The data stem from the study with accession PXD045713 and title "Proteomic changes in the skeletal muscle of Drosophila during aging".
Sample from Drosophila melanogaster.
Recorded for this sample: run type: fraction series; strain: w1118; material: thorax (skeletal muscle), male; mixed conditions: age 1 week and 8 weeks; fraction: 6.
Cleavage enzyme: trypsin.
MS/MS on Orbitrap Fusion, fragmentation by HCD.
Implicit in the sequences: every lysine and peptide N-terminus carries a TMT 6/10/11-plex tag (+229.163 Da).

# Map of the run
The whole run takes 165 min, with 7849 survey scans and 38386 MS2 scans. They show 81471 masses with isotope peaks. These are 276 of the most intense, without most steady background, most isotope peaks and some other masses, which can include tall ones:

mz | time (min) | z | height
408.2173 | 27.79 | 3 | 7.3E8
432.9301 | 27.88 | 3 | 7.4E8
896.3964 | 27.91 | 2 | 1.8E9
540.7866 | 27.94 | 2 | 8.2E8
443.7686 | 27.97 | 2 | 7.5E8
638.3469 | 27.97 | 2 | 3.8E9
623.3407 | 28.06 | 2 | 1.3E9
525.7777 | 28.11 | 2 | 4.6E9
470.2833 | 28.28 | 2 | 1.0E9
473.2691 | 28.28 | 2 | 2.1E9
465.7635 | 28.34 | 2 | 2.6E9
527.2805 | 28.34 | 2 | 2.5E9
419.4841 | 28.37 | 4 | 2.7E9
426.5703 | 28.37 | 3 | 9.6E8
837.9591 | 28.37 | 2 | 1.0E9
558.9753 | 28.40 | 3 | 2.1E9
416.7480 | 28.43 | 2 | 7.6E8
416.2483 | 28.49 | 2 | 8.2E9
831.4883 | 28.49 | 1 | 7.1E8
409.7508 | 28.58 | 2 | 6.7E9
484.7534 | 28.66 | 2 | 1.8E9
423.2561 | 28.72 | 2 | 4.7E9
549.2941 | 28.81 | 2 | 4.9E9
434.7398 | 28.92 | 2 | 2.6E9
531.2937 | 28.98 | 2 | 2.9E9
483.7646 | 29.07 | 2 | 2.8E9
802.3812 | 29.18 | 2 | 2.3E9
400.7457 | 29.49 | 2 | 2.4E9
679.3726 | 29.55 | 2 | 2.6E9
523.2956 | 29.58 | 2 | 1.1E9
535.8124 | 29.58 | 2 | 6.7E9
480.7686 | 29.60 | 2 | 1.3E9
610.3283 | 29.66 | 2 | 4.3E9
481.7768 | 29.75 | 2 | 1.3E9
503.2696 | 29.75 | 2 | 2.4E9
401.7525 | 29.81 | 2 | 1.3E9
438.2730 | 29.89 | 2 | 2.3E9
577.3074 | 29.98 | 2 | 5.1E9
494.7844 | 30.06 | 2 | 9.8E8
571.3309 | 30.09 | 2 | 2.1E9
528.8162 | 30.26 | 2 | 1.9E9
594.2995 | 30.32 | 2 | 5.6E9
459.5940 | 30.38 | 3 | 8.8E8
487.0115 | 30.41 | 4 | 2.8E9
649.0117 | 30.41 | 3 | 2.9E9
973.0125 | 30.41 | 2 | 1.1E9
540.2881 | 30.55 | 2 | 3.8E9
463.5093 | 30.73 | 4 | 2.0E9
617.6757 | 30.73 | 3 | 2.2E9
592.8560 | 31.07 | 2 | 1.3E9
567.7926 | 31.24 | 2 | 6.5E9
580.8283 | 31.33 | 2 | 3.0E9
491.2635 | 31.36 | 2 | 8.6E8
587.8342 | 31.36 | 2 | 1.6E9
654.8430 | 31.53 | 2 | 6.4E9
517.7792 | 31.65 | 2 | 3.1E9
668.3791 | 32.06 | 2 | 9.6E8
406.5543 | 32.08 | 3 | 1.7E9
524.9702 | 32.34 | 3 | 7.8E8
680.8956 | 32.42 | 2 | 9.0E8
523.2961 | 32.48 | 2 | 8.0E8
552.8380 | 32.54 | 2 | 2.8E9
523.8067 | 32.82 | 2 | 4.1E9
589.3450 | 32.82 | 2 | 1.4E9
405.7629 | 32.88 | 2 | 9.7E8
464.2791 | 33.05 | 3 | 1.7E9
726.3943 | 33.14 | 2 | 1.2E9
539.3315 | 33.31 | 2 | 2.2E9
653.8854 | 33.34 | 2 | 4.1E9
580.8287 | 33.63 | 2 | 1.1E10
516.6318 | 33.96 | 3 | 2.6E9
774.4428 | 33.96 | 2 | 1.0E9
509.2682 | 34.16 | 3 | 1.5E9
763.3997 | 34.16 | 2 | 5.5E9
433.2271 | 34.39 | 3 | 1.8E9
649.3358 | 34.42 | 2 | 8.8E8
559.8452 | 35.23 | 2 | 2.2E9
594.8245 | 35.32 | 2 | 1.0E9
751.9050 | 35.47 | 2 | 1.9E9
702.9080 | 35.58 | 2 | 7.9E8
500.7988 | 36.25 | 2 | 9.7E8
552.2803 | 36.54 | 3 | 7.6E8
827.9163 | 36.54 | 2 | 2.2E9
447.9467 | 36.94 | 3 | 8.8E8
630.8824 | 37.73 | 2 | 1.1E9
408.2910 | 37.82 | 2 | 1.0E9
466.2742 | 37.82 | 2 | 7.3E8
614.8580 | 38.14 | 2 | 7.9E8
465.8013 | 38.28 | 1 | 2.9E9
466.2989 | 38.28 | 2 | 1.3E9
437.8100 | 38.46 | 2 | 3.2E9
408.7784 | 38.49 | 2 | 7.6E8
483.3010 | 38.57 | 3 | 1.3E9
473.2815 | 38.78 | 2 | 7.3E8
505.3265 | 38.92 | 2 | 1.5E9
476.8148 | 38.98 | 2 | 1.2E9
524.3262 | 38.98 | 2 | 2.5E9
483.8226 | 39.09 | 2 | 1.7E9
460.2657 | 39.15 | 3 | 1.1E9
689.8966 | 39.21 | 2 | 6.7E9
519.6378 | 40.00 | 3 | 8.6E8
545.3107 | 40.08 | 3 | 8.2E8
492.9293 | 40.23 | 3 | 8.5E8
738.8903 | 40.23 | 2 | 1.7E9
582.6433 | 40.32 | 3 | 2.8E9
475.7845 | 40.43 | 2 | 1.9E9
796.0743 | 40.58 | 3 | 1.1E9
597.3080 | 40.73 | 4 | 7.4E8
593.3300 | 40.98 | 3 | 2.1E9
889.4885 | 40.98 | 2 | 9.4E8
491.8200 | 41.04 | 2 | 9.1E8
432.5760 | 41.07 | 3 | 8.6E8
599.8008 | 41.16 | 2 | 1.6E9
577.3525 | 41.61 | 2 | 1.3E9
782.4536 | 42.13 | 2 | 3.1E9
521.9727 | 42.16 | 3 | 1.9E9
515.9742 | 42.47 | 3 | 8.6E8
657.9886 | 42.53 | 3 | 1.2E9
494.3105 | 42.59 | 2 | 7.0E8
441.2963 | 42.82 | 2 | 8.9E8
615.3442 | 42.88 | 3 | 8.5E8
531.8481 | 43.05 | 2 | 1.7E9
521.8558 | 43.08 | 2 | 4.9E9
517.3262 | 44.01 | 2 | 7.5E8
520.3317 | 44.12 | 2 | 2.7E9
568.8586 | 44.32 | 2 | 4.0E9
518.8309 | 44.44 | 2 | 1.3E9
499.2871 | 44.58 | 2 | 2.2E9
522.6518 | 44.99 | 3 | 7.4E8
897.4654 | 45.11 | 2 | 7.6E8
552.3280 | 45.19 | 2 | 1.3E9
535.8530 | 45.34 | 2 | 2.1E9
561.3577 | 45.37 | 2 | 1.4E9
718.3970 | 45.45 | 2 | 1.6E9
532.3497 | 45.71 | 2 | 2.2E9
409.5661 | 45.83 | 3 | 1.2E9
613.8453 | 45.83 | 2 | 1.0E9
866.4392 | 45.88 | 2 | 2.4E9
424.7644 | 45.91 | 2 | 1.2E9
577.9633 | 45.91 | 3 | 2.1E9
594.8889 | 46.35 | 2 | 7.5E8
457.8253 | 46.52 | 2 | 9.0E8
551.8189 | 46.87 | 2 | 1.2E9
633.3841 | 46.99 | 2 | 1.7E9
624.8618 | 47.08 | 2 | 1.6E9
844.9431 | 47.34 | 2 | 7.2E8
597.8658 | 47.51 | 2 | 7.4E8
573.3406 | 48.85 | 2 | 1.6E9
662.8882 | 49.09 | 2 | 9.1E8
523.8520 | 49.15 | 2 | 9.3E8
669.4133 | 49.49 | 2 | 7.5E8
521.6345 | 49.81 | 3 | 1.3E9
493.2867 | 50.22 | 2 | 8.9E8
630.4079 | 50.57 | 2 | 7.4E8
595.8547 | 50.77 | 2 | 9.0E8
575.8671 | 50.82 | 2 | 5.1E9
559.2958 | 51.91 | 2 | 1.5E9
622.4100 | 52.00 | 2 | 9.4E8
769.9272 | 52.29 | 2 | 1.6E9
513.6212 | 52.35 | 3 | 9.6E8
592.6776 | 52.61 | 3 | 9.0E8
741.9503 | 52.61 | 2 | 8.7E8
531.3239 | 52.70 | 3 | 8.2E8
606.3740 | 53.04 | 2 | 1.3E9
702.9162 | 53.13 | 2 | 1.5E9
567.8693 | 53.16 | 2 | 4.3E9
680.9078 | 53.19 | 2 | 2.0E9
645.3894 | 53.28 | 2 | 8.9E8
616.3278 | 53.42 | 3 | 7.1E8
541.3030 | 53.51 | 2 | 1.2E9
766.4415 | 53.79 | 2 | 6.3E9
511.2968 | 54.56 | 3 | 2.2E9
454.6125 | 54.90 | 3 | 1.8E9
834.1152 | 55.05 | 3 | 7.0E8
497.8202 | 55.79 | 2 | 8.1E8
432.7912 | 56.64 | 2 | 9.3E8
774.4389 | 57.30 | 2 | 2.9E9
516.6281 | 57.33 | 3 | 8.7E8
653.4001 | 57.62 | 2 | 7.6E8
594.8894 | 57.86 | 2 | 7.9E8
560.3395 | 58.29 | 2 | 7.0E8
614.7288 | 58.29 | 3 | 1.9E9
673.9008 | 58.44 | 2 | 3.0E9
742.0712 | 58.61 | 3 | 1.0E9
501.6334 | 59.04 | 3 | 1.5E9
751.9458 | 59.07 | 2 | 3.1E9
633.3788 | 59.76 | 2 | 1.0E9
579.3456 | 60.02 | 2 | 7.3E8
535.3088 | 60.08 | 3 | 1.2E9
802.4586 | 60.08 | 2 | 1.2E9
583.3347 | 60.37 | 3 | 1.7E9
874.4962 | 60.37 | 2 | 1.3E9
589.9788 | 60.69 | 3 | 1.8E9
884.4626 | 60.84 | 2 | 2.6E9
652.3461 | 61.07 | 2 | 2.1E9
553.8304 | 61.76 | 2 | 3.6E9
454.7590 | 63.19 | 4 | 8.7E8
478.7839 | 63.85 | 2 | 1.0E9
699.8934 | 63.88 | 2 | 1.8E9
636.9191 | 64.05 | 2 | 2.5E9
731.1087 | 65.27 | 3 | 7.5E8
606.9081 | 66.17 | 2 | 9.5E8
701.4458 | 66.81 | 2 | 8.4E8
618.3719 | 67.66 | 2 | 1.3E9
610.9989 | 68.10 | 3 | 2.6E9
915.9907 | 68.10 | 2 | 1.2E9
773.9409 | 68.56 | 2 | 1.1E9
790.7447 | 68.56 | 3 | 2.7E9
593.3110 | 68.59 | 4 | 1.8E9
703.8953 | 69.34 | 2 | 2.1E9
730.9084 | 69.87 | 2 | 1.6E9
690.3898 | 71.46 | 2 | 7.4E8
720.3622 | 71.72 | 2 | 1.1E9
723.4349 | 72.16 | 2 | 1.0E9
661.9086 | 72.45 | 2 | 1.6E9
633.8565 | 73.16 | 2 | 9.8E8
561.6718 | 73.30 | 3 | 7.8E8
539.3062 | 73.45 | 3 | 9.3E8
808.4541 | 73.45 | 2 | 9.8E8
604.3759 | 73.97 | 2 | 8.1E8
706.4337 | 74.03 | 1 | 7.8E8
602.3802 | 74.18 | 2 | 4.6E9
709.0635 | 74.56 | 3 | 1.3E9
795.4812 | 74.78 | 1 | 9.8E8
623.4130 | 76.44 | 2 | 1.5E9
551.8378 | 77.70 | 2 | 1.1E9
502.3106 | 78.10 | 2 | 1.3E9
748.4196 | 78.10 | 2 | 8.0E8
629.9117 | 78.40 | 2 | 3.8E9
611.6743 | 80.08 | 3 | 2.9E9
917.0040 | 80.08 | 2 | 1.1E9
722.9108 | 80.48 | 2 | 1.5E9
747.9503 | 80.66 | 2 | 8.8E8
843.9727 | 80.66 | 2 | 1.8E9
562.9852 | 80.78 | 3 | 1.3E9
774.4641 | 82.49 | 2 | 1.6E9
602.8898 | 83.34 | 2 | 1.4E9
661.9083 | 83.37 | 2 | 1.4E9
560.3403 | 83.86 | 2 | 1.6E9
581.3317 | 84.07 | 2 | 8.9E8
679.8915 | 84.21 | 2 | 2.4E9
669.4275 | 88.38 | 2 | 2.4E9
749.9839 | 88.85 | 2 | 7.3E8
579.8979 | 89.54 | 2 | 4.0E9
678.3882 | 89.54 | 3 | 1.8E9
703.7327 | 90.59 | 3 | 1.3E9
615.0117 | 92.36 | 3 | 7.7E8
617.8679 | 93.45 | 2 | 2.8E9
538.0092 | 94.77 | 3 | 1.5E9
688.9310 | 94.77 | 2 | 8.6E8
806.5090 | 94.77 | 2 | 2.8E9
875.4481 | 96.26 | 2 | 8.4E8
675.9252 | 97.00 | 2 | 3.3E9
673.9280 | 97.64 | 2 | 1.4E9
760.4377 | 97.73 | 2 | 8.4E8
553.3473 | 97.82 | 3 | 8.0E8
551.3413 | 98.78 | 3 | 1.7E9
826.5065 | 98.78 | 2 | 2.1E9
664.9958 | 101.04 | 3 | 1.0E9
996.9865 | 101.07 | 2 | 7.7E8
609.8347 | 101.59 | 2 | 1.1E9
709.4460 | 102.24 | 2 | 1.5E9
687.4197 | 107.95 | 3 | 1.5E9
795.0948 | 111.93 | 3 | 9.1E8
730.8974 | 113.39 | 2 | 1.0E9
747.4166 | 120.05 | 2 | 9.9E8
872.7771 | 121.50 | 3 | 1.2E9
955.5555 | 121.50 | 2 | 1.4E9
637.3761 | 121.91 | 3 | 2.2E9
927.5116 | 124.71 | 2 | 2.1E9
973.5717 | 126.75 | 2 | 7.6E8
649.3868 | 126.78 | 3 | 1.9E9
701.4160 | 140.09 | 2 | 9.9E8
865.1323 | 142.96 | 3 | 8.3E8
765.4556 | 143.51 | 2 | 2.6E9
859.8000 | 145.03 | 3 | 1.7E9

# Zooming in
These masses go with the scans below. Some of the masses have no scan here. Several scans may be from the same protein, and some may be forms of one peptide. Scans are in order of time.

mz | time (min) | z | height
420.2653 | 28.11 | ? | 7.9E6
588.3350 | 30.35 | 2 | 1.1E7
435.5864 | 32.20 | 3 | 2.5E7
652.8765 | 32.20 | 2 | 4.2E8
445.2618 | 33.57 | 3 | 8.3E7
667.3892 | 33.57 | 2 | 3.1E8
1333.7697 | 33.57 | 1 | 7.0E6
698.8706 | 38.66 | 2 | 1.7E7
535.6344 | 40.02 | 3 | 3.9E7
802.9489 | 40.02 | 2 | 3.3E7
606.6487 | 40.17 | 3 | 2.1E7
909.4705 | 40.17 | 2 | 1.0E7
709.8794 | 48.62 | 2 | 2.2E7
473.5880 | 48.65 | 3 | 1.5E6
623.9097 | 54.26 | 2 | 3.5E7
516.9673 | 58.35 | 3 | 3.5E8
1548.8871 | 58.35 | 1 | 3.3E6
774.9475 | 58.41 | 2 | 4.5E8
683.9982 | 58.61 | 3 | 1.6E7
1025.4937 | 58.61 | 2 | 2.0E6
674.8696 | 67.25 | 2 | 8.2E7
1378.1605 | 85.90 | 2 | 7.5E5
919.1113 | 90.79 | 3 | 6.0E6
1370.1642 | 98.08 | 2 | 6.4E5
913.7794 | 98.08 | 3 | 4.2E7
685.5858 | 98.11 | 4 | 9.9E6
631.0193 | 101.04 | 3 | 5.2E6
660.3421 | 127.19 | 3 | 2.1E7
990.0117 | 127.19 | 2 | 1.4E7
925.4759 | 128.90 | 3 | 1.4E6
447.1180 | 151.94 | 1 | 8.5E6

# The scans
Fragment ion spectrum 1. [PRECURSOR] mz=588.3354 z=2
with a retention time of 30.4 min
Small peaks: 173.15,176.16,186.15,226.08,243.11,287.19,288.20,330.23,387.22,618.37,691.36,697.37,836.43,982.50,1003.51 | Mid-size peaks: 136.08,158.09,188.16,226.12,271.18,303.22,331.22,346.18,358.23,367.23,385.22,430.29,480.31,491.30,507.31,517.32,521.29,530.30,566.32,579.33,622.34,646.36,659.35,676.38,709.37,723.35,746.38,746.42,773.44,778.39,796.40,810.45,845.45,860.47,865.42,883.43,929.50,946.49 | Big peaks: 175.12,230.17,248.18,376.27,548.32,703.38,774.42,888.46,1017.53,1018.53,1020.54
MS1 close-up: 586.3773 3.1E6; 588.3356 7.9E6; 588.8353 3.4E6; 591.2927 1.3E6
Possible peptides:
* TVSEGANLR (99%)
Peak labels: 175.12 -> y1 | 288.20 -> y2 | 530.30 -> y5 | 746.38 -> y7 | 845.45 -> y8 | 331.22 -> b1 | 430.29 -> b2 | 517.32 -> b3 | 646.36 -> b4 | 703.38 -> b5 | 774.42 -> b6 | 888.46 -> b7 | 158.09 -> y1-NH3 | 271.18 -> y2-NH3 | 385.22 -> y3-NH3 | 303.22 -> a1 | 618.37 -> a4 | 746.42 -> a6 | 860.47 -> a7 | 579.33 -> precursor-H2O^2+ | 243.11 -> int GAN | 230.17 -> tag ion

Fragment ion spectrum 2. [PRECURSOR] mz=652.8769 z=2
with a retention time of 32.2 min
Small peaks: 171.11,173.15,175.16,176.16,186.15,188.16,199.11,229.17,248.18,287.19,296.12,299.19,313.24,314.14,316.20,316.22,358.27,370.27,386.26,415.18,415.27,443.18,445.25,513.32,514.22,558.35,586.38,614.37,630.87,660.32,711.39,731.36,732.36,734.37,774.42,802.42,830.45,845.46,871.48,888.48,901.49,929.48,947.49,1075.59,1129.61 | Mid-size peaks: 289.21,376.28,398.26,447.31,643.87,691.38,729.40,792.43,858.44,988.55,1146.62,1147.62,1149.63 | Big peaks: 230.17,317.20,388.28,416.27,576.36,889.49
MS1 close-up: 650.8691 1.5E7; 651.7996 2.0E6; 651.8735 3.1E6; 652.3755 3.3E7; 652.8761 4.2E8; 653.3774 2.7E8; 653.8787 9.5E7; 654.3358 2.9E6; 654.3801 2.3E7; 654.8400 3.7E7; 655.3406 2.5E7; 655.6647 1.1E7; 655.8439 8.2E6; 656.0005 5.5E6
Possible peptides:
* SVPTDEAK (99%)
Peak labels: 376.28 -> y1 | 447.31 -> y2 | 576.36 -> y3 | 691.38 -> y4 | 792.43 -> y5 | 889.49 -> y6 | 445.25 -> y6^2+ | 988.55 -> y7 | 317.20 -> b1 | 416.27 -> b2 | 513.32 -> b3 | 614.37 -> b4 | 729.40 -> b5 | 858.44 -> b6 | 929.48 -> b7 | 358.27 -> y1-H2O | 558.35 -> y3-H2O | 774.42 -> y5-H2O | 871.48 -> y6-H2O | 398.26 -> b2-H2O | 711.39 -> b5-H2O | 289.21 -> a1 | 388.28 -> a2 | 586.38 -> a4 | 830.45 -> a6 | 901.49 -> a7 | 643.87 -> precursor-H2O^2+ | 171.11 -> int PT-CO | 199.11 -> int PT | 296.12 -> int PTD-H2O | 314.14 -> int PTD | 443.18 -> int PTDE | 514.22 -> int PTDEA | 230.17 -> tag ion

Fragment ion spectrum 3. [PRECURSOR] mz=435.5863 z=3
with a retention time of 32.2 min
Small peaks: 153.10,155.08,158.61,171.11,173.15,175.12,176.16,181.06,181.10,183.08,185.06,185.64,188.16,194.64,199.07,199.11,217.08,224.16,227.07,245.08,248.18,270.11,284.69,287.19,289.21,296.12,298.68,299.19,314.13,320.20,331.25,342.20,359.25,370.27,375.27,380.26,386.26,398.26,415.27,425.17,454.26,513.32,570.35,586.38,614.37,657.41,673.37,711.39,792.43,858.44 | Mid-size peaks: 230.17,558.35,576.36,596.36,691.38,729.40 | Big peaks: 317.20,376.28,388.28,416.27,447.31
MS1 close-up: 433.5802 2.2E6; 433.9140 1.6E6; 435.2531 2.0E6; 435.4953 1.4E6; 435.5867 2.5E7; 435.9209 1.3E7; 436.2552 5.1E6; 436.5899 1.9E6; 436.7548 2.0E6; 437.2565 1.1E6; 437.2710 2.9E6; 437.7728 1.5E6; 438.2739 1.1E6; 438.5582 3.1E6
The same neutral mass as scan 2, at another charge and at about the same time. Recurring here: scan 2's b4, b5, b6, y1, y2, y3, y4 and y5.
Possible peptides:
* SVPTDEAK (99%)
Peak labels: 376.28 -> y1 | 447.31 -> y2 | 224.16 -> y2^2+ | 576.36 -> y3 | 691.38 -> y4 | 792.43 -> y5 | 317.20 -> b1 | 416.27 -> b2 | 513.32 -> b3 | 614.37 -> b4 | 729.40 -> b5 | 858.44 -> b6 | 359.25 -> y1-NH3 | 558.35 -> y3-H2O | 673.37 -> y4-H2O | 398.26 -> b2-H2O | 596.36 -> b4-H2O | 711.39 -> b5-H2O | 289.21 -> a1 | 388.28 -> a2 | 586.38 -> a4 | 171.11 -> int PT-CO | 181.10 -> int PT-H2O | 199.07 -> int TD-H2O | 199.11 -> int PT | 217.08 -> int TD | 227.07 -> int DE-H2O | 245.08 -> int DE | 296.12 -> int PTD-H2O | 314.13 -> int PTD | 230.17 -> tag ion

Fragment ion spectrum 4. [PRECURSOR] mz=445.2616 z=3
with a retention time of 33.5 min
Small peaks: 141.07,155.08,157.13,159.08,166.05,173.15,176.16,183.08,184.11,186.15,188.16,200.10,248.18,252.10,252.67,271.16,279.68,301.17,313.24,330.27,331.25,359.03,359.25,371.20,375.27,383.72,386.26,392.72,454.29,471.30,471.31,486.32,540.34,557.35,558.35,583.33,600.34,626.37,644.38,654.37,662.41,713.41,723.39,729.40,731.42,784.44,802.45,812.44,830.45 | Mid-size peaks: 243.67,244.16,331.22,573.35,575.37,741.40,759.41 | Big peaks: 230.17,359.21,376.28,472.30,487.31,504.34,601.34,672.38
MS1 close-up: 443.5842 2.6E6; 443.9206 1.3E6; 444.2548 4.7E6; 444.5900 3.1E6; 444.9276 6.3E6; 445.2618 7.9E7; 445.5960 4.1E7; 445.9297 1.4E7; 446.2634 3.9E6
Possible peptides:
* ELEASAQK (99%)
Peak labels: 376.28 -> y1 | 504.34 -> y2 | 252.67 -> y2^2+ | 575.37 -> y3 | 662.41 -> y4 | 359.21 -> b1 | 472.30 -> b2 | 601.34 -> b3 | 672.38 -> b4 | 759.41 -> b5 | 830.45 -> b6 | 359.25 -> y1-NH3 | 486.32 -> y2-H2O | 487.31 -> y2-NH3 | 244.16 -> y2-NH3^2+ | 558.35 -> y3-NH3 | 279.68 -> y3-NH3^2+ | 454.29 -> b2-H2O | 583.33 -> b3-H2O | 654.37 -> b4-H2O | 741.40 -> b5-H2O | 812.44 -> b6-H2O | 331.22 -> a1 | 573.35 -> a3 | 644.38 -> a4 | 731.42 -> a5 | 802.45 -> a6 | 141.07 -> int AS-H2O | 159.08 -> int AS | 200.10 -> int AQ | 230.17 -> tag ion

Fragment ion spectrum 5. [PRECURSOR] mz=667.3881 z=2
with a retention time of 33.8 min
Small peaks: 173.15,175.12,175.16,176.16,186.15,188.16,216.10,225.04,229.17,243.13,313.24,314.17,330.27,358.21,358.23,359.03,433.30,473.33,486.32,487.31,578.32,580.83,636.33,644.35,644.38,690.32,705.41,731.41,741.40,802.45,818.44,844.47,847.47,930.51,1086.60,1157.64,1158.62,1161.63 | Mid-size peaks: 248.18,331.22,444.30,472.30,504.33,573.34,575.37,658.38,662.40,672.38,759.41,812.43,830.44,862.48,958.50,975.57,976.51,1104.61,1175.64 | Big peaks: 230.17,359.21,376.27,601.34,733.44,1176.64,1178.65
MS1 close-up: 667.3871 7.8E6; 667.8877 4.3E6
The same neutral mass as scan 4, at another charge and at about the same time. Recurring here: that scan's b3, b4, b5, b6, y1, y2, y3 and y4.
Possible peptides:
* ELEASAQK (99%)
Peak labels: 376.27 -> y1 | 504.33 -> y2 | 575.37 -> y3 | 662.40 -> y4 | 733.44 -> y5 | 862.48 -> y6 | 975.57 -> y7 | 359.21 -> b1 | 472.30 -> b2 | 601.34 -> b3 | 672.38 -> b4 | 759.41 -> b5 | 830.44 -> b6 | 958.50 -> b7 | 486.32 -> y2-H2O | 487.31 -> y2-NH3 | 844.47 -> y6-H2O | 741.40 -> b5-H2O | 812.43 -> b6-H2O | 331.22 -> a1 | 444.30 -> a2 | 573.34 -> a3 | 644.38 -> a4 | 731.41 -> a5 | 802.45 -> a6 | 930.51 -> a7 | 658.38 -> precursor-H2O^2+ | 243.13 -> int LE | 314.17 -> int LEA | 230.17 -> tag ion

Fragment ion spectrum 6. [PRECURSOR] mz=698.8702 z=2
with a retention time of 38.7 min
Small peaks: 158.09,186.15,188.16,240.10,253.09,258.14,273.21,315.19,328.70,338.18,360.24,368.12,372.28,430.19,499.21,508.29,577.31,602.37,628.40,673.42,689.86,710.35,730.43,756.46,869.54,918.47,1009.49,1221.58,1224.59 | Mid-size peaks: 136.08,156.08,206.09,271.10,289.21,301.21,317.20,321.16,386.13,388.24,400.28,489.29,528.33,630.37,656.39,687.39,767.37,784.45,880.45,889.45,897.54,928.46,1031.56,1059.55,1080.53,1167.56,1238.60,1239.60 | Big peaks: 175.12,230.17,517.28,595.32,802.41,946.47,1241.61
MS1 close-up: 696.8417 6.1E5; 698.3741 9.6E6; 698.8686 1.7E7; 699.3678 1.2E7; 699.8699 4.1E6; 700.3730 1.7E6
Possible peptides:
* SAELGDSGIYR (99%)
Peak labels: 175.12 -> y1 | 338.18 -> y2 | 508.29 -> y4 | 595.32 -> y5 | 710.35 -> y6 | 767.37 -> y7 | 880.45 -> y8 | 1009.49 -> y9 | 1080.53 -> y10 | 317.20 -> b1 | 388.24 -> b2 | 517.28 -> b3 | 630.37 -> b4 | 687.39 -> b5 | 802.41 -> b6 | 889.45 -> b7 | 946.47 -> b8 | 1059.55 -> b9 | 158.09 -> y1-NH3 | 321.16 -> y2-NH3 | 577.31 -> y5-H2O | 928.46 -> b8-H2O | 289.21 -> a1 | 360.24 -> a2 | 489.29 -> a3 | 602.37 -> a4 | 918.47 -> a8 | 1031.56 -> a9 | 689.86 -> precursor-H2O^2+ | 258.14 -> int SGI | 136.08 -> Imm-Y | 230.17 -> tag ion

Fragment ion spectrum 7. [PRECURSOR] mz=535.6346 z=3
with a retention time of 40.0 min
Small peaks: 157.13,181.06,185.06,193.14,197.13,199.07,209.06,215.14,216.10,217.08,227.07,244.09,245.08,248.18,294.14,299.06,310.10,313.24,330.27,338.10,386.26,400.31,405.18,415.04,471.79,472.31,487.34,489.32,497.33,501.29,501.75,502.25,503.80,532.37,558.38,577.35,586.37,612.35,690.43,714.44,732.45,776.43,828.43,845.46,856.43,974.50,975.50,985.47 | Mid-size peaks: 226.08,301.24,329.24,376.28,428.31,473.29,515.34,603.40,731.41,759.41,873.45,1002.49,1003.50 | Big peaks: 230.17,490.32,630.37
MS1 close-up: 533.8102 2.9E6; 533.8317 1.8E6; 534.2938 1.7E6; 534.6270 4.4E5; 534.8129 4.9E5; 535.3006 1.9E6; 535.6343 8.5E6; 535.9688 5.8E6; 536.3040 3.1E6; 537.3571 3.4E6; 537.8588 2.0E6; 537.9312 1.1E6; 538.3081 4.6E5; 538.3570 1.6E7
Possible peptides:
* VVSDENEINK (99%)
Peak labels: 376.28 -> y1 | 490.32 -> y2 | 603.40 -> y3 | 732.45 -> y4 | 329.24 -> b1 | 428.31 -> b2 | 515.34 -> b3 | 630.37 -> b4 | 759.41 -> b5 | 873.45 -> b6 | 1002.49 -> b7 | 472.31 -> y2-H2O | 473.29 -> y2-NH3 | 586.37 -> y3-NH3 | 714.44 -> y4-H2O | 497.33 -> b3-H2O | 612.35 -> b4-H2O | 856.43 -> b6-NH3 | 985.47 -> b7-NH3 | 301.24 -> a1 | 400.31 -> a2 | 487.34 -> a3 | 731.41 -> a5 | 845.46 -> a6 | 974.50 -> a7 | 216.10 -> int EN-CO | 217.08 -> int DE-CO | 226.08 -> int EN-H2O | 227.07 -> int DE-H2O | 244.09 -> int EN | 245.08 -> int DE | 230.17 -> tag ion | 975.50 -> a7 13C | 1003.50 -> b7 13C

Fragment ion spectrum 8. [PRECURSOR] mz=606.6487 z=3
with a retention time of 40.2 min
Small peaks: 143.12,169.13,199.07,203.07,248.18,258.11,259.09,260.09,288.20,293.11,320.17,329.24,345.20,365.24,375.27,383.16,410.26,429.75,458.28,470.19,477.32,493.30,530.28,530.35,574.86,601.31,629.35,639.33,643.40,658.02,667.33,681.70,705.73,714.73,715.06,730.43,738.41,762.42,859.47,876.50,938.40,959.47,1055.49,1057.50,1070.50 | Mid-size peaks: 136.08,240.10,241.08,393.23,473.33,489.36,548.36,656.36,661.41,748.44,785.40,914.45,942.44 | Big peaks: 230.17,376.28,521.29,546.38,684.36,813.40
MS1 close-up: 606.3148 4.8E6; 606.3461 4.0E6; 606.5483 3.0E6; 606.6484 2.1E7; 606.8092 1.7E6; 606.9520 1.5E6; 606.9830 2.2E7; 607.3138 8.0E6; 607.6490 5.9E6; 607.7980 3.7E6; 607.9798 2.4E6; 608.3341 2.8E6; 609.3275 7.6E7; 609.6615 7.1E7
Possible peptides:
* YQYEEQSDGIK (99%)
Peak labels: 376.28 -> y1 | 489.36 -> y2 | 546.38 -> y3 | 661.41 -> y4 | 748.44 -> y5 | 876.50 -> y6 | 393.23 -> b1 | 521.29 -> b2 | 684.36 -> b3 | 813.40 -> b4 | 942.44 -> b5 | 1070.50 -> b6 | 643.40 -> y4-H2O | 730.43 -> y5-H2O | 859.47 -> y6-NH3 | 429.75 -> y6-H2O^2+ | 667.33 -> b3-NH3 | 365.24 -> a1 | 493.30 -> a2 | 656.36 -> a3 | 785.40 -> a4 | 914.45 -> a5 | 203.07 -> int SD | 240.10 -> int EQ-H2O | 241.08 -> int EE-H2O | 258.11 -> int EQ | 259.09 -> int EE | 260.09 -> int SDG | 293.11 -> int YE | 136.08 -> Imm-Y | 230.17 -> tag ion

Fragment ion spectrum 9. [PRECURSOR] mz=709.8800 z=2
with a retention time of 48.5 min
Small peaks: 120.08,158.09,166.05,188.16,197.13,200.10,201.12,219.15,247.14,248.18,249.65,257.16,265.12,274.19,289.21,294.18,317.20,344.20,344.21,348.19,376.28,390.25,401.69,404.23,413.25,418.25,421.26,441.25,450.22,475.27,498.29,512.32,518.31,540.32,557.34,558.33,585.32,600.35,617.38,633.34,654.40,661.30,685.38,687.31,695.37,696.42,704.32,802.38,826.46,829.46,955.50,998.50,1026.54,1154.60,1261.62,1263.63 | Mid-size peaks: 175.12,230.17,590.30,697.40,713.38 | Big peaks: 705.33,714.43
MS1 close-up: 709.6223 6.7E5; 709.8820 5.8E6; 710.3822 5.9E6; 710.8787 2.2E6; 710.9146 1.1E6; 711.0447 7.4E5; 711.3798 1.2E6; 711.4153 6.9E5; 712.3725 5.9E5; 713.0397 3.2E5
Possible peptides:
* STGDDPPVFVR (99%)
Peak labels: 175.12 -> y1 | 274.19 -> y2 | 421.26 -> y3 | 617.38 -> y5 | 714.43 -> y6 | 829.46 -> y7 | 317.20 -> b1 | 418.25 -> b2 | 475.27 -> b3 | 590.30 -> b4 | 705.33 -> b5 | 802.38 -> b6 | 998.50 -> b8 | 158.09 -> y1-NH3 | 257.16 -> y2-NH3 | 404.23 -> y3-NH3 | 600.35 -> y5-NH3 | 697.40 -> y6-NH3 | 687.31 -> b5-H2O | 289.21 -> a1 | 390.25 -> a2 | 197.13 -> int PV | 219.15 -> int VF-CO | 247.14 -> int VF | 294.18 -> int PPV | 344.20 -> int PVF | 441.25 -> int PPVF | 540.32 -> int PPVFV | 120.08 -> Imm-F | 230.17 -> tag ion

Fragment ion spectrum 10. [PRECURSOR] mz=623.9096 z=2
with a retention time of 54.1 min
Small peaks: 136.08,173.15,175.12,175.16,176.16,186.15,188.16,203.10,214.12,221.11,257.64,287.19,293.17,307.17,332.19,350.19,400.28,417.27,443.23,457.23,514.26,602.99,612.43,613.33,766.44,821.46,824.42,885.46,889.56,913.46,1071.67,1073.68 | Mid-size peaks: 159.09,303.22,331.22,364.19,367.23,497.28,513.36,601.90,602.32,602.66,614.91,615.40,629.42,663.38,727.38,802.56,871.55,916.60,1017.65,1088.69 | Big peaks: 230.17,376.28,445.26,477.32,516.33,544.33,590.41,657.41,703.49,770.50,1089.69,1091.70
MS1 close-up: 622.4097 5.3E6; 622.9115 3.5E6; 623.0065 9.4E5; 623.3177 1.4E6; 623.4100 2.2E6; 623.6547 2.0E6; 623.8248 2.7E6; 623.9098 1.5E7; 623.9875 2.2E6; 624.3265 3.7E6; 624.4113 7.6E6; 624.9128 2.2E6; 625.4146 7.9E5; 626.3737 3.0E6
Possible peptides:
* TNVILTK (99%)
Peak labels: 376.28 -> y1 | 477.32 -> y2 | 590.41 -> y3 | 703.49 -> y4 | 802.56 -> y5 | 916.60 -> y6 | 331.22 -> b1 | 445.26 -> b2 | 544.33 -> b3 | 657.41 -> b4 | 770.50 -> b5 | 871.55 -> b6 | 303.22 -> a1 | 417.27 -> a2 | 516.33 -> a3 | 629.42 -> a4 | 614.91 -> precursor-H2O^2+ | 615.40 -> precursor-NH3^2+ | 214.12 -> int NV | 230.17 -> tag ion

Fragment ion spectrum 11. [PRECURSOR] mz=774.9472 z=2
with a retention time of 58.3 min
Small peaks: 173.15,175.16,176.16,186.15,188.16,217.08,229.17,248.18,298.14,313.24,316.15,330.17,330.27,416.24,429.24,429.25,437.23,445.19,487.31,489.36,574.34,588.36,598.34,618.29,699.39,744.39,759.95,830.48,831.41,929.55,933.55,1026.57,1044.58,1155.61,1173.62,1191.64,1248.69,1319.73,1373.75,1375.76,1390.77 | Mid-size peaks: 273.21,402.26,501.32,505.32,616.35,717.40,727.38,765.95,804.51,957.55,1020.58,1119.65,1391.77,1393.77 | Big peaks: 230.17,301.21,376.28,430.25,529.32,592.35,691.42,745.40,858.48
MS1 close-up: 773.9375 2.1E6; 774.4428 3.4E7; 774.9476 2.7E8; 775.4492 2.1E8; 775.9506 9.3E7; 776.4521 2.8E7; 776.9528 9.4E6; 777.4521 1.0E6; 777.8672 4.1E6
Possible peptides:
* AEVSEIVSEK (99%)
Peak labels: 376.28 -> y1 | 505.32 -> y2 | 592.35 -> y3 | 691.42 -> y4 | 804.51 -> y5 | 933.55 -> y6 | 1020.58 -> y7 | 1119.65 -> y8 | 1248.69 -> y9 | 301.21 -> b1 | 430.25 -> b2 | 529.32 -> b3 | 616.35 -> b4 | 745.40 -> b5 | 858.48 -> b6 | 957.55 -> b7 | 1044.58 -> b8 | 1173.62 -> b9 | 487.31 -> y2-H2O | 574.34 -> y3-H2O | 598.34 -> b4-H2O | 727.38 -> b5-H2O | 1026.57 -> b8-H2O | 1155.61 -> b9-H2O | 273.21 -> a1 | 402.26 -> a2 | 501.32 -> a3 | 588.36 -> a4 | 717.40 -> a5 | 830.48 -> a6 | 929.55 -> a7 | 765.95 -> precursor-H2O^2+ | 217.08 -> int SE | 298.14 -> int EVS-H2O | 316.15 -> int EVS | 330.17 -> int SEI | 429.24 -> int VSEI | 445.19 -> int EVSE | 230.17 -> tag ion

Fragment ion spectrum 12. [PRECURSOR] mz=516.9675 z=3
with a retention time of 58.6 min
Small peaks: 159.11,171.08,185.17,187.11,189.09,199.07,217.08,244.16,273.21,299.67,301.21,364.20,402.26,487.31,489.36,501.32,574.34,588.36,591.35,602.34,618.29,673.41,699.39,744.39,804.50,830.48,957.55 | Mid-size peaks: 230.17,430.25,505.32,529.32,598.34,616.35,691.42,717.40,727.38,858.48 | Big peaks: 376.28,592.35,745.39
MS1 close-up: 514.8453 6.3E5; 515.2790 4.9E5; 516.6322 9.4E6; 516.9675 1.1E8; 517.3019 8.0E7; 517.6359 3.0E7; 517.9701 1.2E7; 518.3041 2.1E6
The same neutral mass as scan 11, at another charge and at about the same time. Shared peaks include that scan's b5, b6, b7, y1, y2, y3, y4 and y5.
Possible peptides:
* AEVSEIVSEK (99%)
Peak labels: 376.28 -> y1 | 505.32 -> y2 | 592.35 -> y3 | 691.42 -> y4 | 804.50 -> y5 | 301.21 -> b1 | 430.25 -> b2 | 529.32 -> b3 | 616.35 -> b4 | 745.39 -> b5 | 858.48 -> b6 | 957.55 -> b7 | 487.31 -> y2-H2O | 244.16 -> y2-H2O^2+ | 574.34 -> y3-H2O | 673.41 -> y4-H2O | 598.34 -> b4-H2O | 727.38 -> b5-H2O | 273.21 -> a1 | 402.26 -> a2 | 501.32 -> a3 | 588.36 -> a4 | 717.40 -> a5 | 830.48 -> a6 | 159.11 -> int VS-CO | 187.11 -> int VS | 189.09 -> int SE-CO | 199.07 -> int SE-H2O | 217.08 -> int SE | 230.17 -> tag ion

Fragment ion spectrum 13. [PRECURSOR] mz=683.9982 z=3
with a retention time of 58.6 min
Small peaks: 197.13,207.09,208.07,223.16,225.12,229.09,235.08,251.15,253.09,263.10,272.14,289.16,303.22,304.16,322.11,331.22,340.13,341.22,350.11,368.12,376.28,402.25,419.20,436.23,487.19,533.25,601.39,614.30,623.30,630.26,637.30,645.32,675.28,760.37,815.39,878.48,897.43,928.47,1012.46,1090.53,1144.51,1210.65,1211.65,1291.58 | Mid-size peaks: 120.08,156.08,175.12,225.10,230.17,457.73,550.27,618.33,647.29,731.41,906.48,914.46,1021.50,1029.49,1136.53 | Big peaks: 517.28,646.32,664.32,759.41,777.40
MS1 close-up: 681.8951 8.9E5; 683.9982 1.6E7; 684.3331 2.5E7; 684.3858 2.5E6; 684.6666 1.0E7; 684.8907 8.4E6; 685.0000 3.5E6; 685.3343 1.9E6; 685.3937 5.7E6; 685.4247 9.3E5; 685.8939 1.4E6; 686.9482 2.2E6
Possible peptides:
* TADEIFDDHLNNFNR (99%)
Peak labels: 175.12 -> y1 | 289.16 -> y2 | 436.23 -> y3 | 550.27 -> y4 | 664.32 -> y5 | 777.40 -> y6 | 914.46 -> y7 | 457.73 -> y7^2+ | 1029.49 -> y8 | 1144.51 -> y9 | 1291.58 -> y10 | 331.22 -> b1 | 402.25 -> b2 | 517.28 -> b3 | 646.32 -> b4 | 759.41 -> b5 | 906.48 -> b6 | 1021.50 -> b7 | 1136.53 -> b8 | 637.30 -> b9^2+ | 272.14 -> y2-NH3 | 419.20 -> y3-NH3 | 533.25 -> y4-NH3 | 647.29 -> y5-NH3 | 760.37 -> y6-NH3 | 897.43 -> y7-NH3 | 1012.46 -> y8-NH3 | 303.22 -> a1 | 618.33 -> a4 | 731.41 -> a5 | 878.48 -> a6 | 223.16 -> int HL-CO | 225.10 -> int DH-CO | 229.09 -> int NN | 251.15 -> int HL | 253.09 -> int DH | 263.10 -> int FD | 368.12 -> int DDH | 120.08 -> Imm-F | 230.17 -> tag ion

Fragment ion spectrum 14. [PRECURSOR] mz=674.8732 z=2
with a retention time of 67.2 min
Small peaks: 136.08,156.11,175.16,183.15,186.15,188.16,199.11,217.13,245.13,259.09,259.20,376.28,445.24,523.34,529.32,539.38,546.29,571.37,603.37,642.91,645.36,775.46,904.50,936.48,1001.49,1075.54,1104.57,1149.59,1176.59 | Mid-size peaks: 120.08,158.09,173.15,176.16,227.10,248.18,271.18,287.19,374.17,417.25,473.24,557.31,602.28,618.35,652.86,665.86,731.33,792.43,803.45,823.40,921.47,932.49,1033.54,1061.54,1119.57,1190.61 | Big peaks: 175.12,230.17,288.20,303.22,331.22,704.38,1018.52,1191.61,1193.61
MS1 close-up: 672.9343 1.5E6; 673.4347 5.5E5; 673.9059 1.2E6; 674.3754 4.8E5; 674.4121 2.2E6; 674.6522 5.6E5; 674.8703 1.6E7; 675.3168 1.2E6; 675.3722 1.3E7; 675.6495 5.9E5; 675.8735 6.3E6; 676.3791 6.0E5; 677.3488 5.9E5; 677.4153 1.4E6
Possible peptides:
* TPEFVEELR (90%)
Peak labels: 175.12 -> y1 | 288.20 -> y2 | 417.25 -> y3 | 546.29 -> y4 | 645.36 -> y5 | 792.43 -> y6 | 921.47 -> y7 | 1018.52 -> y8 | 331.22 -> b1 | 557.31 -> b3 | 704.38 -> b4 | 803.45 -> b5 | 932.49 -> b6 | 1061.54 -> b7 | 158.09 -> y1-NH3 | 271.18 -> y2-NH3 | 1001.49 -> y8-NH3 | 303.22 -> a1 | 529.32 -> a3 | 775.46 -> a5 | 904.50 -> a6 | 1033.54 -> a7 | 665.86 -> precursor-H2O^2+ | 199.11 -> int PE-CO | 227.10 -> int PE | 259.09 -> int EE | 374.17 -> int PEF | 473.24 -> int PEFV | 602.28 -> int PEFVE | 731.33 -> int PEFVEE | 120.08 -> Imm-F | 230.17 -> tag ion

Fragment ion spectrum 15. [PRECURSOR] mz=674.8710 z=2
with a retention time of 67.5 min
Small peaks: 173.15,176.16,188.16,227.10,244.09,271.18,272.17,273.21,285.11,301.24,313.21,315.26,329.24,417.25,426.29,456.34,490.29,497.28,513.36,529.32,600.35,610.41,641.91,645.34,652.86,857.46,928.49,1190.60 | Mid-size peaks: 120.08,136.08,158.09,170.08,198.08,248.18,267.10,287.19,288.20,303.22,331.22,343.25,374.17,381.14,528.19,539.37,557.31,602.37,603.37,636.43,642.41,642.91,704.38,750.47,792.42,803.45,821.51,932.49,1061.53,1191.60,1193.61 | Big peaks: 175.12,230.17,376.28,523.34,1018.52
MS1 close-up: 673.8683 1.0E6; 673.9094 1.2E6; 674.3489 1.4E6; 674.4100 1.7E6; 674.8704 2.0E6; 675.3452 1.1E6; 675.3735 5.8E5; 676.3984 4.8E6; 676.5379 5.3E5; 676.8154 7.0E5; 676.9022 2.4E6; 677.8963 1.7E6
The same precursor as scan 14 and at about the same time. Shared peaks include scan 14's b5, b6, b7, y1, y2, y3, y6 and y8.
Possible peptides:
* TPEFVEELR (99%)
Peak labels: 175.12 -> y1 | 288.20 -> y2 | 417.25 -> y3 | 792.42 -> y6 | 1018.52 -> y8 | 331.22 -> b1 | 557.31 -> b3 | 704.38 -> b4 | 803.45 -> b5 | 932.49 -> b6 | 1061.53 -> b7 | 158.09 -> y1-NH3 | 271.18 -> y2-NH3 | 303.22 -> a1 | 529.32 -> a3 | 374.17 -> int PEF | 120.08 -> Imm-F | 230.17 -> tag ion

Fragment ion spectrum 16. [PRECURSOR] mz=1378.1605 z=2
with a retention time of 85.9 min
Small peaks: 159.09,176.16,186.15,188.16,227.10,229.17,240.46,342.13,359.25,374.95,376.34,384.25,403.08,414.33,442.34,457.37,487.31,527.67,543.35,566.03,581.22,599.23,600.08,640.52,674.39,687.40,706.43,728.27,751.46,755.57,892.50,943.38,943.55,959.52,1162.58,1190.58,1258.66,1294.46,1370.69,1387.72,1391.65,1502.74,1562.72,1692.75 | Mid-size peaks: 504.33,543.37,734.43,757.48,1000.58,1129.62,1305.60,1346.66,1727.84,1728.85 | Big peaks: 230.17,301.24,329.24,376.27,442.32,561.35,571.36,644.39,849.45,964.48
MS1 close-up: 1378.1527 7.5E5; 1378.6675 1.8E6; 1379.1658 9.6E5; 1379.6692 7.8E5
Possible peptides:
* VIEYDDPEDQEEGWLM[+15.9949]GQK (95%)
Peak labels: 376.27 -> y1 | 504.33 -> y2 | 561.35 -> y3 | 329.24 -> b1 | 442.32 -> b2 | 571.36 -> b3 | 734.43 -> b4 | 849.45 -> b5 | 964.48 -> b6 | 1190.58 -> b8 | 1305.60 -> b9 | 1562.72 -> b11 | 359.25 -> y1-NH3 | 487.31 -> y2-NH3 | 543.35 -> y3-H2O | 644.39 -> y4-CH4SO | 757.48 -> y5-CH4SO | 943.55 -> y6-CH4SO | 1000.58 -> y7-CH4SO | 1129.62 -> y8-CH4SO | 1258.66 -> y9-CH4SO | 1727.84 -> y13-CH4SO | 301.24 -> a1 | 414.33 -> a2 | 543.37 -> a3 | 706.43 -> a4 | 1162.58 -> a8 | 227.10 -> int PE | 342.13 -> int DPE | 599.23 -> int PEDQE | 728.27 -> int PEDQEE | 159.09 -> Imm-W | 230.17 -> tag ion | 1728.85 -> y13-CH4SO 13C

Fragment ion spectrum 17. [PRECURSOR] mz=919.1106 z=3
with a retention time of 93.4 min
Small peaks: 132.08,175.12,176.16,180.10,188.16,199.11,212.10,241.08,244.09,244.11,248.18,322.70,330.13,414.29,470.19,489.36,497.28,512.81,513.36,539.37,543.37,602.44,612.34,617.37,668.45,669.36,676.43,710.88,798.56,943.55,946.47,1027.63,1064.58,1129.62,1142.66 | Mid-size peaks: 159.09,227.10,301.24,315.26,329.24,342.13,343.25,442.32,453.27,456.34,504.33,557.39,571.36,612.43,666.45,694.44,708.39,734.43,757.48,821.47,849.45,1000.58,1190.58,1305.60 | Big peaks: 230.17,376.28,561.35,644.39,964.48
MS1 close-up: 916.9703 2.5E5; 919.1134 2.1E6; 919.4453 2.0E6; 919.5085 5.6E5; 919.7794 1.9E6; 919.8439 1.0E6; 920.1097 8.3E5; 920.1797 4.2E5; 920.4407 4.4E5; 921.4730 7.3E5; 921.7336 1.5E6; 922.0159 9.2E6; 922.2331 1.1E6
The same neutral mass as scan 16, at another charge, but 7 min later. The peaks in common include that scan's b4, b5, b6, b8, b9, y1, y2 and y3.
Possible peptides:
* VIEYDDPEDQEEGWLM[+15.9949]GQK (99%)
Peak labels: 376.28 -> y1 | 504.33 -> y2 | 561.35 -> y3 | 708.39 -> y4 | 821.47 -> y5 | 1064.58 -> y7 | 329.24 -> b1 | 442.32 -> b2 | 571.36 -> b3 | 734.43 -> b4 | 849.45 -> b5 | 964.48 -> b6 | 1190.58 -> b8 | 1305.60 -> b9 | 644.39 -> y4-CH4SO | 757.48 -> y5-CH4SO | 943.55 -> y6-CH4SO | 1000.58 -> y7-CH4SO | 1129.62 -> y8-CH4SO | 946.47 -> b6-H2O | 301.24 -> a1 | 543.37 -> a3 | 199.11 -> int PE-CO | 227.10 -> int PE | 244.09 -> int DQ | 244.11 -> int GW | 342.13 -> int DPE | 470.19 -> int PEDQ | 159.09 -> Imm-W | 230.17 -> tag ion

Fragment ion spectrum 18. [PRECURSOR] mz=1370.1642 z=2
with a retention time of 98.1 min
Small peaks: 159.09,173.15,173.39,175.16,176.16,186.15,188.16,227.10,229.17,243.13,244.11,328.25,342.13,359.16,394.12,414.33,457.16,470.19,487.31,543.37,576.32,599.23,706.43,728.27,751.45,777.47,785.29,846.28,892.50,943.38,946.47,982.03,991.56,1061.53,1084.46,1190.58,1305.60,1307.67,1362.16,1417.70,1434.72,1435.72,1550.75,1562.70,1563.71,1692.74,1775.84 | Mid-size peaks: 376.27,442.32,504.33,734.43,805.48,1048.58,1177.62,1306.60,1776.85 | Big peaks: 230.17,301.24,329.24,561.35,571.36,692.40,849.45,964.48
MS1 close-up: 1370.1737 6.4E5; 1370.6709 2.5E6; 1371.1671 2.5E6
Against scan 16, this peptide measures about 15.99 Da lighter. Shared peaks include scan 16's b5, b6, b8, b9, b11, y1, y2 and y3.
Possible peptides:
* VIEYDDPEDQEEGWLMGQK (99%)
Peak labels: 376.27 -> y1 | 504.33 -> y2 | 561.35 -> y3 | 692.40 -> y4 | 805.48 -> y5 | 991.56 -> y6 | 1048.58 -> y7 | 1177.62 -> y8 | 1434.72 -> y10 | 1775.84 -> y13 | 329.24 -> b1 | 442.32 -> b2 | 571.36 -> b3 | 734.43 -> b4 | 849.45 -> b5 | 964.48 -> b6 | 1061.53 -> b7 | 1190.58 -> b8 | 1305.60 -> b9 | 1562.70 -> b11 | 487.31 -> y2-NH3 | 1417.70 -> y10-NH3 | 946.47 -> b6-H2O | 301.24 -> a1 | 414.33 -> a2 | 543.37 -> a3 | 706.43 -> a4 | 227.10 -> int PE | 243.13 -> int IE | 244.11 -> int GW | 342.13 -> int DPE | 394.12 -> int YDD | 457.16 -> int DDPE | 470.19 -> int PEDQ | 599.23 -> int PEDQE | 728.27 -> int PEDQEE | 159.09 -> Imm-W | 230.17 -> tag ion | 1306.60 -> b9 13C | 1435.72 -> y10 13C

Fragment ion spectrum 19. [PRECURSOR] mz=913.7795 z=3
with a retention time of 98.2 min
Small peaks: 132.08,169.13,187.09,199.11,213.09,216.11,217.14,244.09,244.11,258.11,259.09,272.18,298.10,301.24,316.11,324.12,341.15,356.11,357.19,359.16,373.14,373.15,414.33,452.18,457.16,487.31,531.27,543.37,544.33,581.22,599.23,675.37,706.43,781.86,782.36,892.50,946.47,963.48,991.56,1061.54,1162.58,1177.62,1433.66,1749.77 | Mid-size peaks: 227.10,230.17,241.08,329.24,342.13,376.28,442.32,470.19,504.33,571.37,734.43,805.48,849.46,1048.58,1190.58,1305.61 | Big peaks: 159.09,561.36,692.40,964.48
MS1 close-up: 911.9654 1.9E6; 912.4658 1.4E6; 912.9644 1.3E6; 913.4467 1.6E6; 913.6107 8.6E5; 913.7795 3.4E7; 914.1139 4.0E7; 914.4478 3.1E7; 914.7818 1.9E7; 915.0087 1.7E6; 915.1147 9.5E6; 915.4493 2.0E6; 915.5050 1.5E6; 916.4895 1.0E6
Same neutral mass as scan 18, at another charge and at about the same time. The peaks in common include that scan's y1, y2, y3, y4, y5, y6, y7 and y8.
Possible peptides:
* VIEYDDPEDQEEGWLMGQK (99%)
Peak labels: 376.28 -> y1 | 504.33 -> y2 | 561.36 -> y3 | 692.40 -> y4 | 805.48 -> y5 | 991.56 -> y6 | 1048.58 -> y7 | 1177.62 -> y8 | 329.24 -> b1 | 442.32 -> b2 | 571.37 -> b3 | 734.43 -> b4 | 849.46 -> b5 | 964.48 -> b6 | 1061.54 -> b7 | 1190.58 -> b8 | 1305.61 -> b9 | 1433.66 -> b10 | 487.31 -> y2-NH3 | 544.33 -> y3-NH3 | 675.37 -> y4-NH3 | 946.47 -> b6-H2O | 301.24 -> a1 | 414.33 -> a2 | 543.37 -> a3 | 706.43 -> a4 | 1162.58 -> a8 | 199.11 -> int PE-CO | 213.09 -> int DP | 216.11 -> int GW-CO | 227.10 -> int PE | 241.08 -> int EE-H2O | 244.09 -> int DQ | 244.11 -> int GW | 258.11 -> int QE | 259.09 -> int EE | 298.10 -> int EEG-H2O | 316.11 -> int EEG | 324.12 -> int DPE-H2O | 342.13 -> int DPE | 357.19 -> int GWL | 373.14 -> int EDQ | 373.15 -> int EGW | 457.16 -> int DDPE | 470.19 -> int PEDQ | 599.23 -> int PEDQE | 159.09 -> Imm-W | 230.17 -> tag ion

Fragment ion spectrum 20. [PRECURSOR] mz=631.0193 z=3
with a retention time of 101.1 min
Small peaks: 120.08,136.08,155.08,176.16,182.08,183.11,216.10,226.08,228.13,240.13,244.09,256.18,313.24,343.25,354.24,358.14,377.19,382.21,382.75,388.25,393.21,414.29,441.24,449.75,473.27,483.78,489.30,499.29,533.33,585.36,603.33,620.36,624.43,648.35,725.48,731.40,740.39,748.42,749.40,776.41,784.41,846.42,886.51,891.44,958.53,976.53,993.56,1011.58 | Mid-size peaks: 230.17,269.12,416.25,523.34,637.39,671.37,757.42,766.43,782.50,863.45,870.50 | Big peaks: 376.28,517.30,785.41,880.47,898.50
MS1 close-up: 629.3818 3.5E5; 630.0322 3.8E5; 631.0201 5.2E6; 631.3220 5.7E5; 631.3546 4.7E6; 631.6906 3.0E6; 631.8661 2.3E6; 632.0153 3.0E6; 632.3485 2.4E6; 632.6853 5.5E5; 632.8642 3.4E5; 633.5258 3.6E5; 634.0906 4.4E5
Possible peptides:
* WTPGNLINENFK (99%)
Peak labels: 376.28 -> y1 | 523.34 -> y2 | 637.39 -> y3 | 766.43 -> y4 | 880.47 -> y5 | 993.56 -> y6 | 416.25 -> b1 | 517.30 -> b2 | 671.37 -> b4 | 785.41 -> b5 | 898.50 -> b6 | 1011.58 -> b7 | 620.36 -> y3-NH3 | 748.42 -> y4-H2O | 749.40 -> y4-NH3 | 863.45 -> y5-NH3 | 976.53 -> y6-NH3 | 499.29 -> b2-H2O | 388.25 -> a1 | 489.30 -> a2 | 757.42 -> a5 | 870.50 -> a6 | 155.08 -> int PG | 216.10 -> int NE-CO | 226.08 -> int NE-H2O | 228.13 -> int NL | 244.09 -> int NE | 269.12 -> int PGN | 358.14 -> int NEN | 382.21 -> int PGNL | 120.08 -> Imm-F | 230.17 -> tag ion

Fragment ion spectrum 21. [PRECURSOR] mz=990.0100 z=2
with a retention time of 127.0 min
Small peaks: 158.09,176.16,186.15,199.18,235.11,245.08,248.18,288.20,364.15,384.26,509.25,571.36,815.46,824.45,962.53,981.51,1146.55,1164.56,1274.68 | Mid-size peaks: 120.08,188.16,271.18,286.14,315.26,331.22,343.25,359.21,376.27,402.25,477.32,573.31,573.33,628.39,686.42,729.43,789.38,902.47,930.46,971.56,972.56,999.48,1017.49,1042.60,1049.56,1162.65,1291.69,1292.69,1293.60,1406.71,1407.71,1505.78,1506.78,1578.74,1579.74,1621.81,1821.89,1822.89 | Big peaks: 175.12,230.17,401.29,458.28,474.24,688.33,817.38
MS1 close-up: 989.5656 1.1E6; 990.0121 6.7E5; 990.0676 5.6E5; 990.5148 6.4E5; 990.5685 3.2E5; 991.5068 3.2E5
Possible peptides:
* EDVDELSFEIGDLIR (99%)
Peak labels: 175.12 -> y1 | 288.20 -> y2 | 401.29 -> y3 | 573.33 -> y5 | 686.42 -> y6 | 815.46 -> y7 | 962.53 -> y8 | 1049.56 -> y9 | 1162.65 -> y10 | 1291.69 -> y11 | 1505.78 -> y13 | 359.21 -> b1 | 474.24 -> b2 | 573.31 -> b3 | 688.33 -> b4 | 817.38 -> b5 | 930.46 -> b6 | 1017.49 -> b7 | 1164.56 -> b8 | 1293.60 -> b9 | 1578.74 -> b12 | 158.09 -> y1-NH3 | 271.18 -> y2-NH3 | 384.26 -> y3-NH3 | 999.48 -> b7-H2O | 1146.55 -> b8-H2O | 331.22 -> a1 | 789.38 -> a5 | 902.47 -> a6 | 981.51 -> precursor-NH3^2+ | 235.11 -> int SF | 245.08 -> int DE | 286.14 -> int IGD | 364.15 -> int SFE | 120.08 -> Imm-F | 230.17 -> tag ion | 1292.69 -> y11 13C | 1579.74 -> b12 13C

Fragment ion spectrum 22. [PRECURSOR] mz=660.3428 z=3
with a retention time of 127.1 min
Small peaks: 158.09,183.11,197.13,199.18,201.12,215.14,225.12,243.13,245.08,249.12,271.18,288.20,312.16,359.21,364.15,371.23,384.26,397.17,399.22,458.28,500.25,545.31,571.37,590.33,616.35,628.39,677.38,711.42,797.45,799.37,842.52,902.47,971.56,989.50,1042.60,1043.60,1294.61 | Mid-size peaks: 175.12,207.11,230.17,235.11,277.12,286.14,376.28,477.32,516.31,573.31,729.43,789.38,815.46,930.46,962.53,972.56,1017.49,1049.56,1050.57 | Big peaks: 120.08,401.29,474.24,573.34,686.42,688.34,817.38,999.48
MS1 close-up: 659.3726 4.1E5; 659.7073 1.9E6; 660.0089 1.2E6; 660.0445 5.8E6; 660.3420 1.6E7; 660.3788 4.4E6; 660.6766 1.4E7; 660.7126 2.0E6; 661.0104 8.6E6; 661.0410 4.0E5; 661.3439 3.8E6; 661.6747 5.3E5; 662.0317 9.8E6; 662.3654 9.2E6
The same neutral mass as scan 21, in a different charge state and at about the same time. Recurring here: that scan's y1, y2, y3, y5, y6, y7, y8 and y9.
Possible peptides:
* EDVDELSFEIGDLIR (99%)
Peak labels: 175.12 -> y1 | 288.20 -> y2 | 401.29 -> y3 | 516.31 -> y4 | 573.34 -> y5 | 686.42 -> y6 | 815.46 -> y7 | 962.53 -> y8 | 1049.56 -> y9 | 359.21 -> b1 | 474.24 -> b2 | 573.31 -> b3 | 688.34 -> b4 | 817.38 -> b5 | 930.46 -> b6 | 1017.49 -> b7 | 158.09 -> y1-NH3 | 271.18 -> y2-NH3 | 384.26 -> y3-NH3 | 797.45 -> y7-H2O | 799.37 -> b5-H2O | 999.48 -> b7-H2O | 545.31 -> a3 | 789.38 -> a5 | 902.47 -> a6 | 989.50 -> a7 | 183.11 -> int LS-H2O | 201.12 -> int LS | 207.11 -> int SF-CO | 215.14 -> int EL-CO | 225.12 -> int EL-H2O | 235.11 -> int SF | 243.13 -> int EL | 245.08 -> int DE | 249.12 -> int FE-CO | 277.12 -> int FE | 286.14 -> int IGD | 364.15 -> int SFE | 399.22 -> int IGDL | 120.08 -> Imm-F | 230.17 -> tag ion | 1050.57 -> y9 13C

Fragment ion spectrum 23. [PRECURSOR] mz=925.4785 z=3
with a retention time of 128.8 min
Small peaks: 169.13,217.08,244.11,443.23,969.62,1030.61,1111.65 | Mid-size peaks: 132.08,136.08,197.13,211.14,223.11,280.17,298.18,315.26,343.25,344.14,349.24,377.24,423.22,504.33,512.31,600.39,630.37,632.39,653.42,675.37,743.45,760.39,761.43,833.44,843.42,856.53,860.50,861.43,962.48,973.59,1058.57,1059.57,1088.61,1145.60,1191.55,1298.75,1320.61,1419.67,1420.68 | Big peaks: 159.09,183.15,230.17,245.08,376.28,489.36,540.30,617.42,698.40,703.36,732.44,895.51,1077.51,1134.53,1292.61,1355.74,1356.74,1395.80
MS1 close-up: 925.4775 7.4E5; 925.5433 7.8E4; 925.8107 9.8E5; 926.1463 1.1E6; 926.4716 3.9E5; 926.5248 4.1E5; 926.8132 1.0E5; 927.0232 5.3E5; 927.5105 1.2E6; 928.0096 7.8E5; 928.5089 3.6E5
Possible peptides:
* FYYGTTDGWVPISYYDQLK (99%)
Peak labels: 376.28 -> y1 | 489.36 -> y2 | 617.42 -> y3 | 732.44 -> y4 | 895.51 -> y5 | 1058.57 -> y6 | 1145.60 -> y7 | 1355.74 -> y9 | 377.24 -> b1 | 540.30 -> b2 | 703.36 -> b3 | 760.39 -> b4 | 861.43 -> b5 | 962.48 -> b6 | 1077.51 -> b7 | 1134.53 -> b8 | 1320.61 -> b9 | 1419.67 -> b10 | 600.39 -> y3-NH3 | 843.42 -> b5-H2O | 349.24 -> a1 | 512.31 -> a2 | 675.37 -> a3 | 833.44 -> a5 | 1292.61 -> a9 | 169.13 -> int VP-CO | 183.15 -> int PI-CO | 197.13 -> int VP | 211.14 -> int PI | 217.08 -> int TD | 244.11 -> int GW | 280.17 -> int PIS-H2O | 298.18 -> int PIS | 136.08 -> Imm-Y | 159.09 -> Imm-W | 230.17 -> tag ion | 1059.57 -> y6 13C | 1356.74 -> y9 13C | 1420.68 -> b10 13C

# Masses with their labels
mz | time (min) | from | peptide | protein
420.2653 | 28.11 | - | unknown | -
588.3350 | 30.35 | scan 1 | TVSEGANLR | Strn-Mlck
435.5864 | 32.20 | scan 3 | SVPTDEAK | Rab11
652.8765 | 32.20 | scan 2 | SVPTDEAK | Rab11
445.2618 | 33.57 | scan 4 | ELEASAQK | Strn-Mlck
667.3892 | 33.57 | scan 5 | ELEASAQK | Strn-Mlck
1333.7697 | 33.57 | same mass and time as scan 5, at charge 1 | ELEASAQK | Strn-Mlck
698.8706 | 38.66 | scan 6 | SAELGDSGIYR | Strn-Mlck
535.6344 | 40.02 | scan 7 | VVSDENEINK | Strn-Mlck
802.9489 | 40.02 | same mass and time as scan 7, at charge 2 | VVSDENEINK | Strn-Mlck
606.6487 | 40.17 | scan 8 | YQYEEQSDGIK | Strn-Mlck
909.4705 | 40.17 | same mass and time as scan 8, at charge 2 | YQYEEQSDGIK | Strn-Mlck
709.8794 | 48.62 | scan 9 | STGDDPPVFVR | Strn-Mlck
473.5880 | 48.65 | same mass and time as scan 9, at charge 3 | STGDDPPVFVR | Strn-Mlck
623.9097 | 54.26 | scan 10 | TNVILTK | Strn-Mlck
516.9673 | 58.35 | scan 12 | AEVSEIVSEK | Strn-Mlck
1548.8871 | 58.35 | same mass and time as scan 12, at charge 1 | AEVSEIVSEK | Strn-Mlck
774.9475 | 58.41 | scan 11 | AEVSEIVSEK | Strn-Mlck
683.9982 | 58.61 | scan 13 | TADEIFDDHLNNFNR | Amph
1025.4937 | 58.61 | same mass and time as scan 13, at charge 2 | TADEIFDDHLNNFNR | Amph
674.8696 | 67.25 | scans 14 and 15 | TPEFVEELR | Strn-Mlck
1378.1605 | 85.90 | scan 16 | VIEYDDPEDQEEGWLM[+15.9949]GQK | Amph
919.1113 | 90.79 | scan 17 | VIEYDDPEDQEEGWLM[+15.9949]GQK | Amph
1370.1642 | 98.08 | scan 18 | VIEYDDPEDQEEGWLMGQK | Amph
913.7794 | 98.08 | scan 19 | VIEYDDPEDQEEGWLMGQK | Amph
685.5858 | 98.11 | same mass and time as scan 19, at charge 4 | VIEYDDPEDQEEGWLMGQK | Amph
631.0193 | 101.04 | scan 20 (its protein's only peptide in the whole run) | WTPGNLINENFK | Thiamine pyrophosphokinase 1 (Q8T4A5) (rests on one peptide)
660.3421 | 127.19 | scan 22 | EDVDELSFEIGDLIR | Amph
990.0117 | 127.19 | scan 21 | EDVDELSFEIGDLIR | Amph
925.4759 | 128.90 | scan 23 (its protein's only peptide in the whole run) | FYYGTTDGWVPISYYDQLK | sturkopf (rests on one peptide)
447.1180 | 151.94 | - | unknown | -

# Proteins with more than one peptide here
- Scans 1, 4, 5, 6, 7, 8, 9, 10, 11, 12, 14 and 15: 9 peptides of Stretchin-Mlck, isoform U (Strn-Mlck, A0A0B4KG35). These scans cover residues 131-141, 234-242, 1009-1018, 2786-2793, 3356-3362, 3557-3566, 5360-5370, 5447-5457 and 5794-5802 of its 8255 residues.
- Scans 13, 16, 17, 18, 19, 21 and 22: 3 peptides of Amphiphysin (Amph, Q7KLE5). These scans cover residues 34-48 and 552-585 of its 602 residues.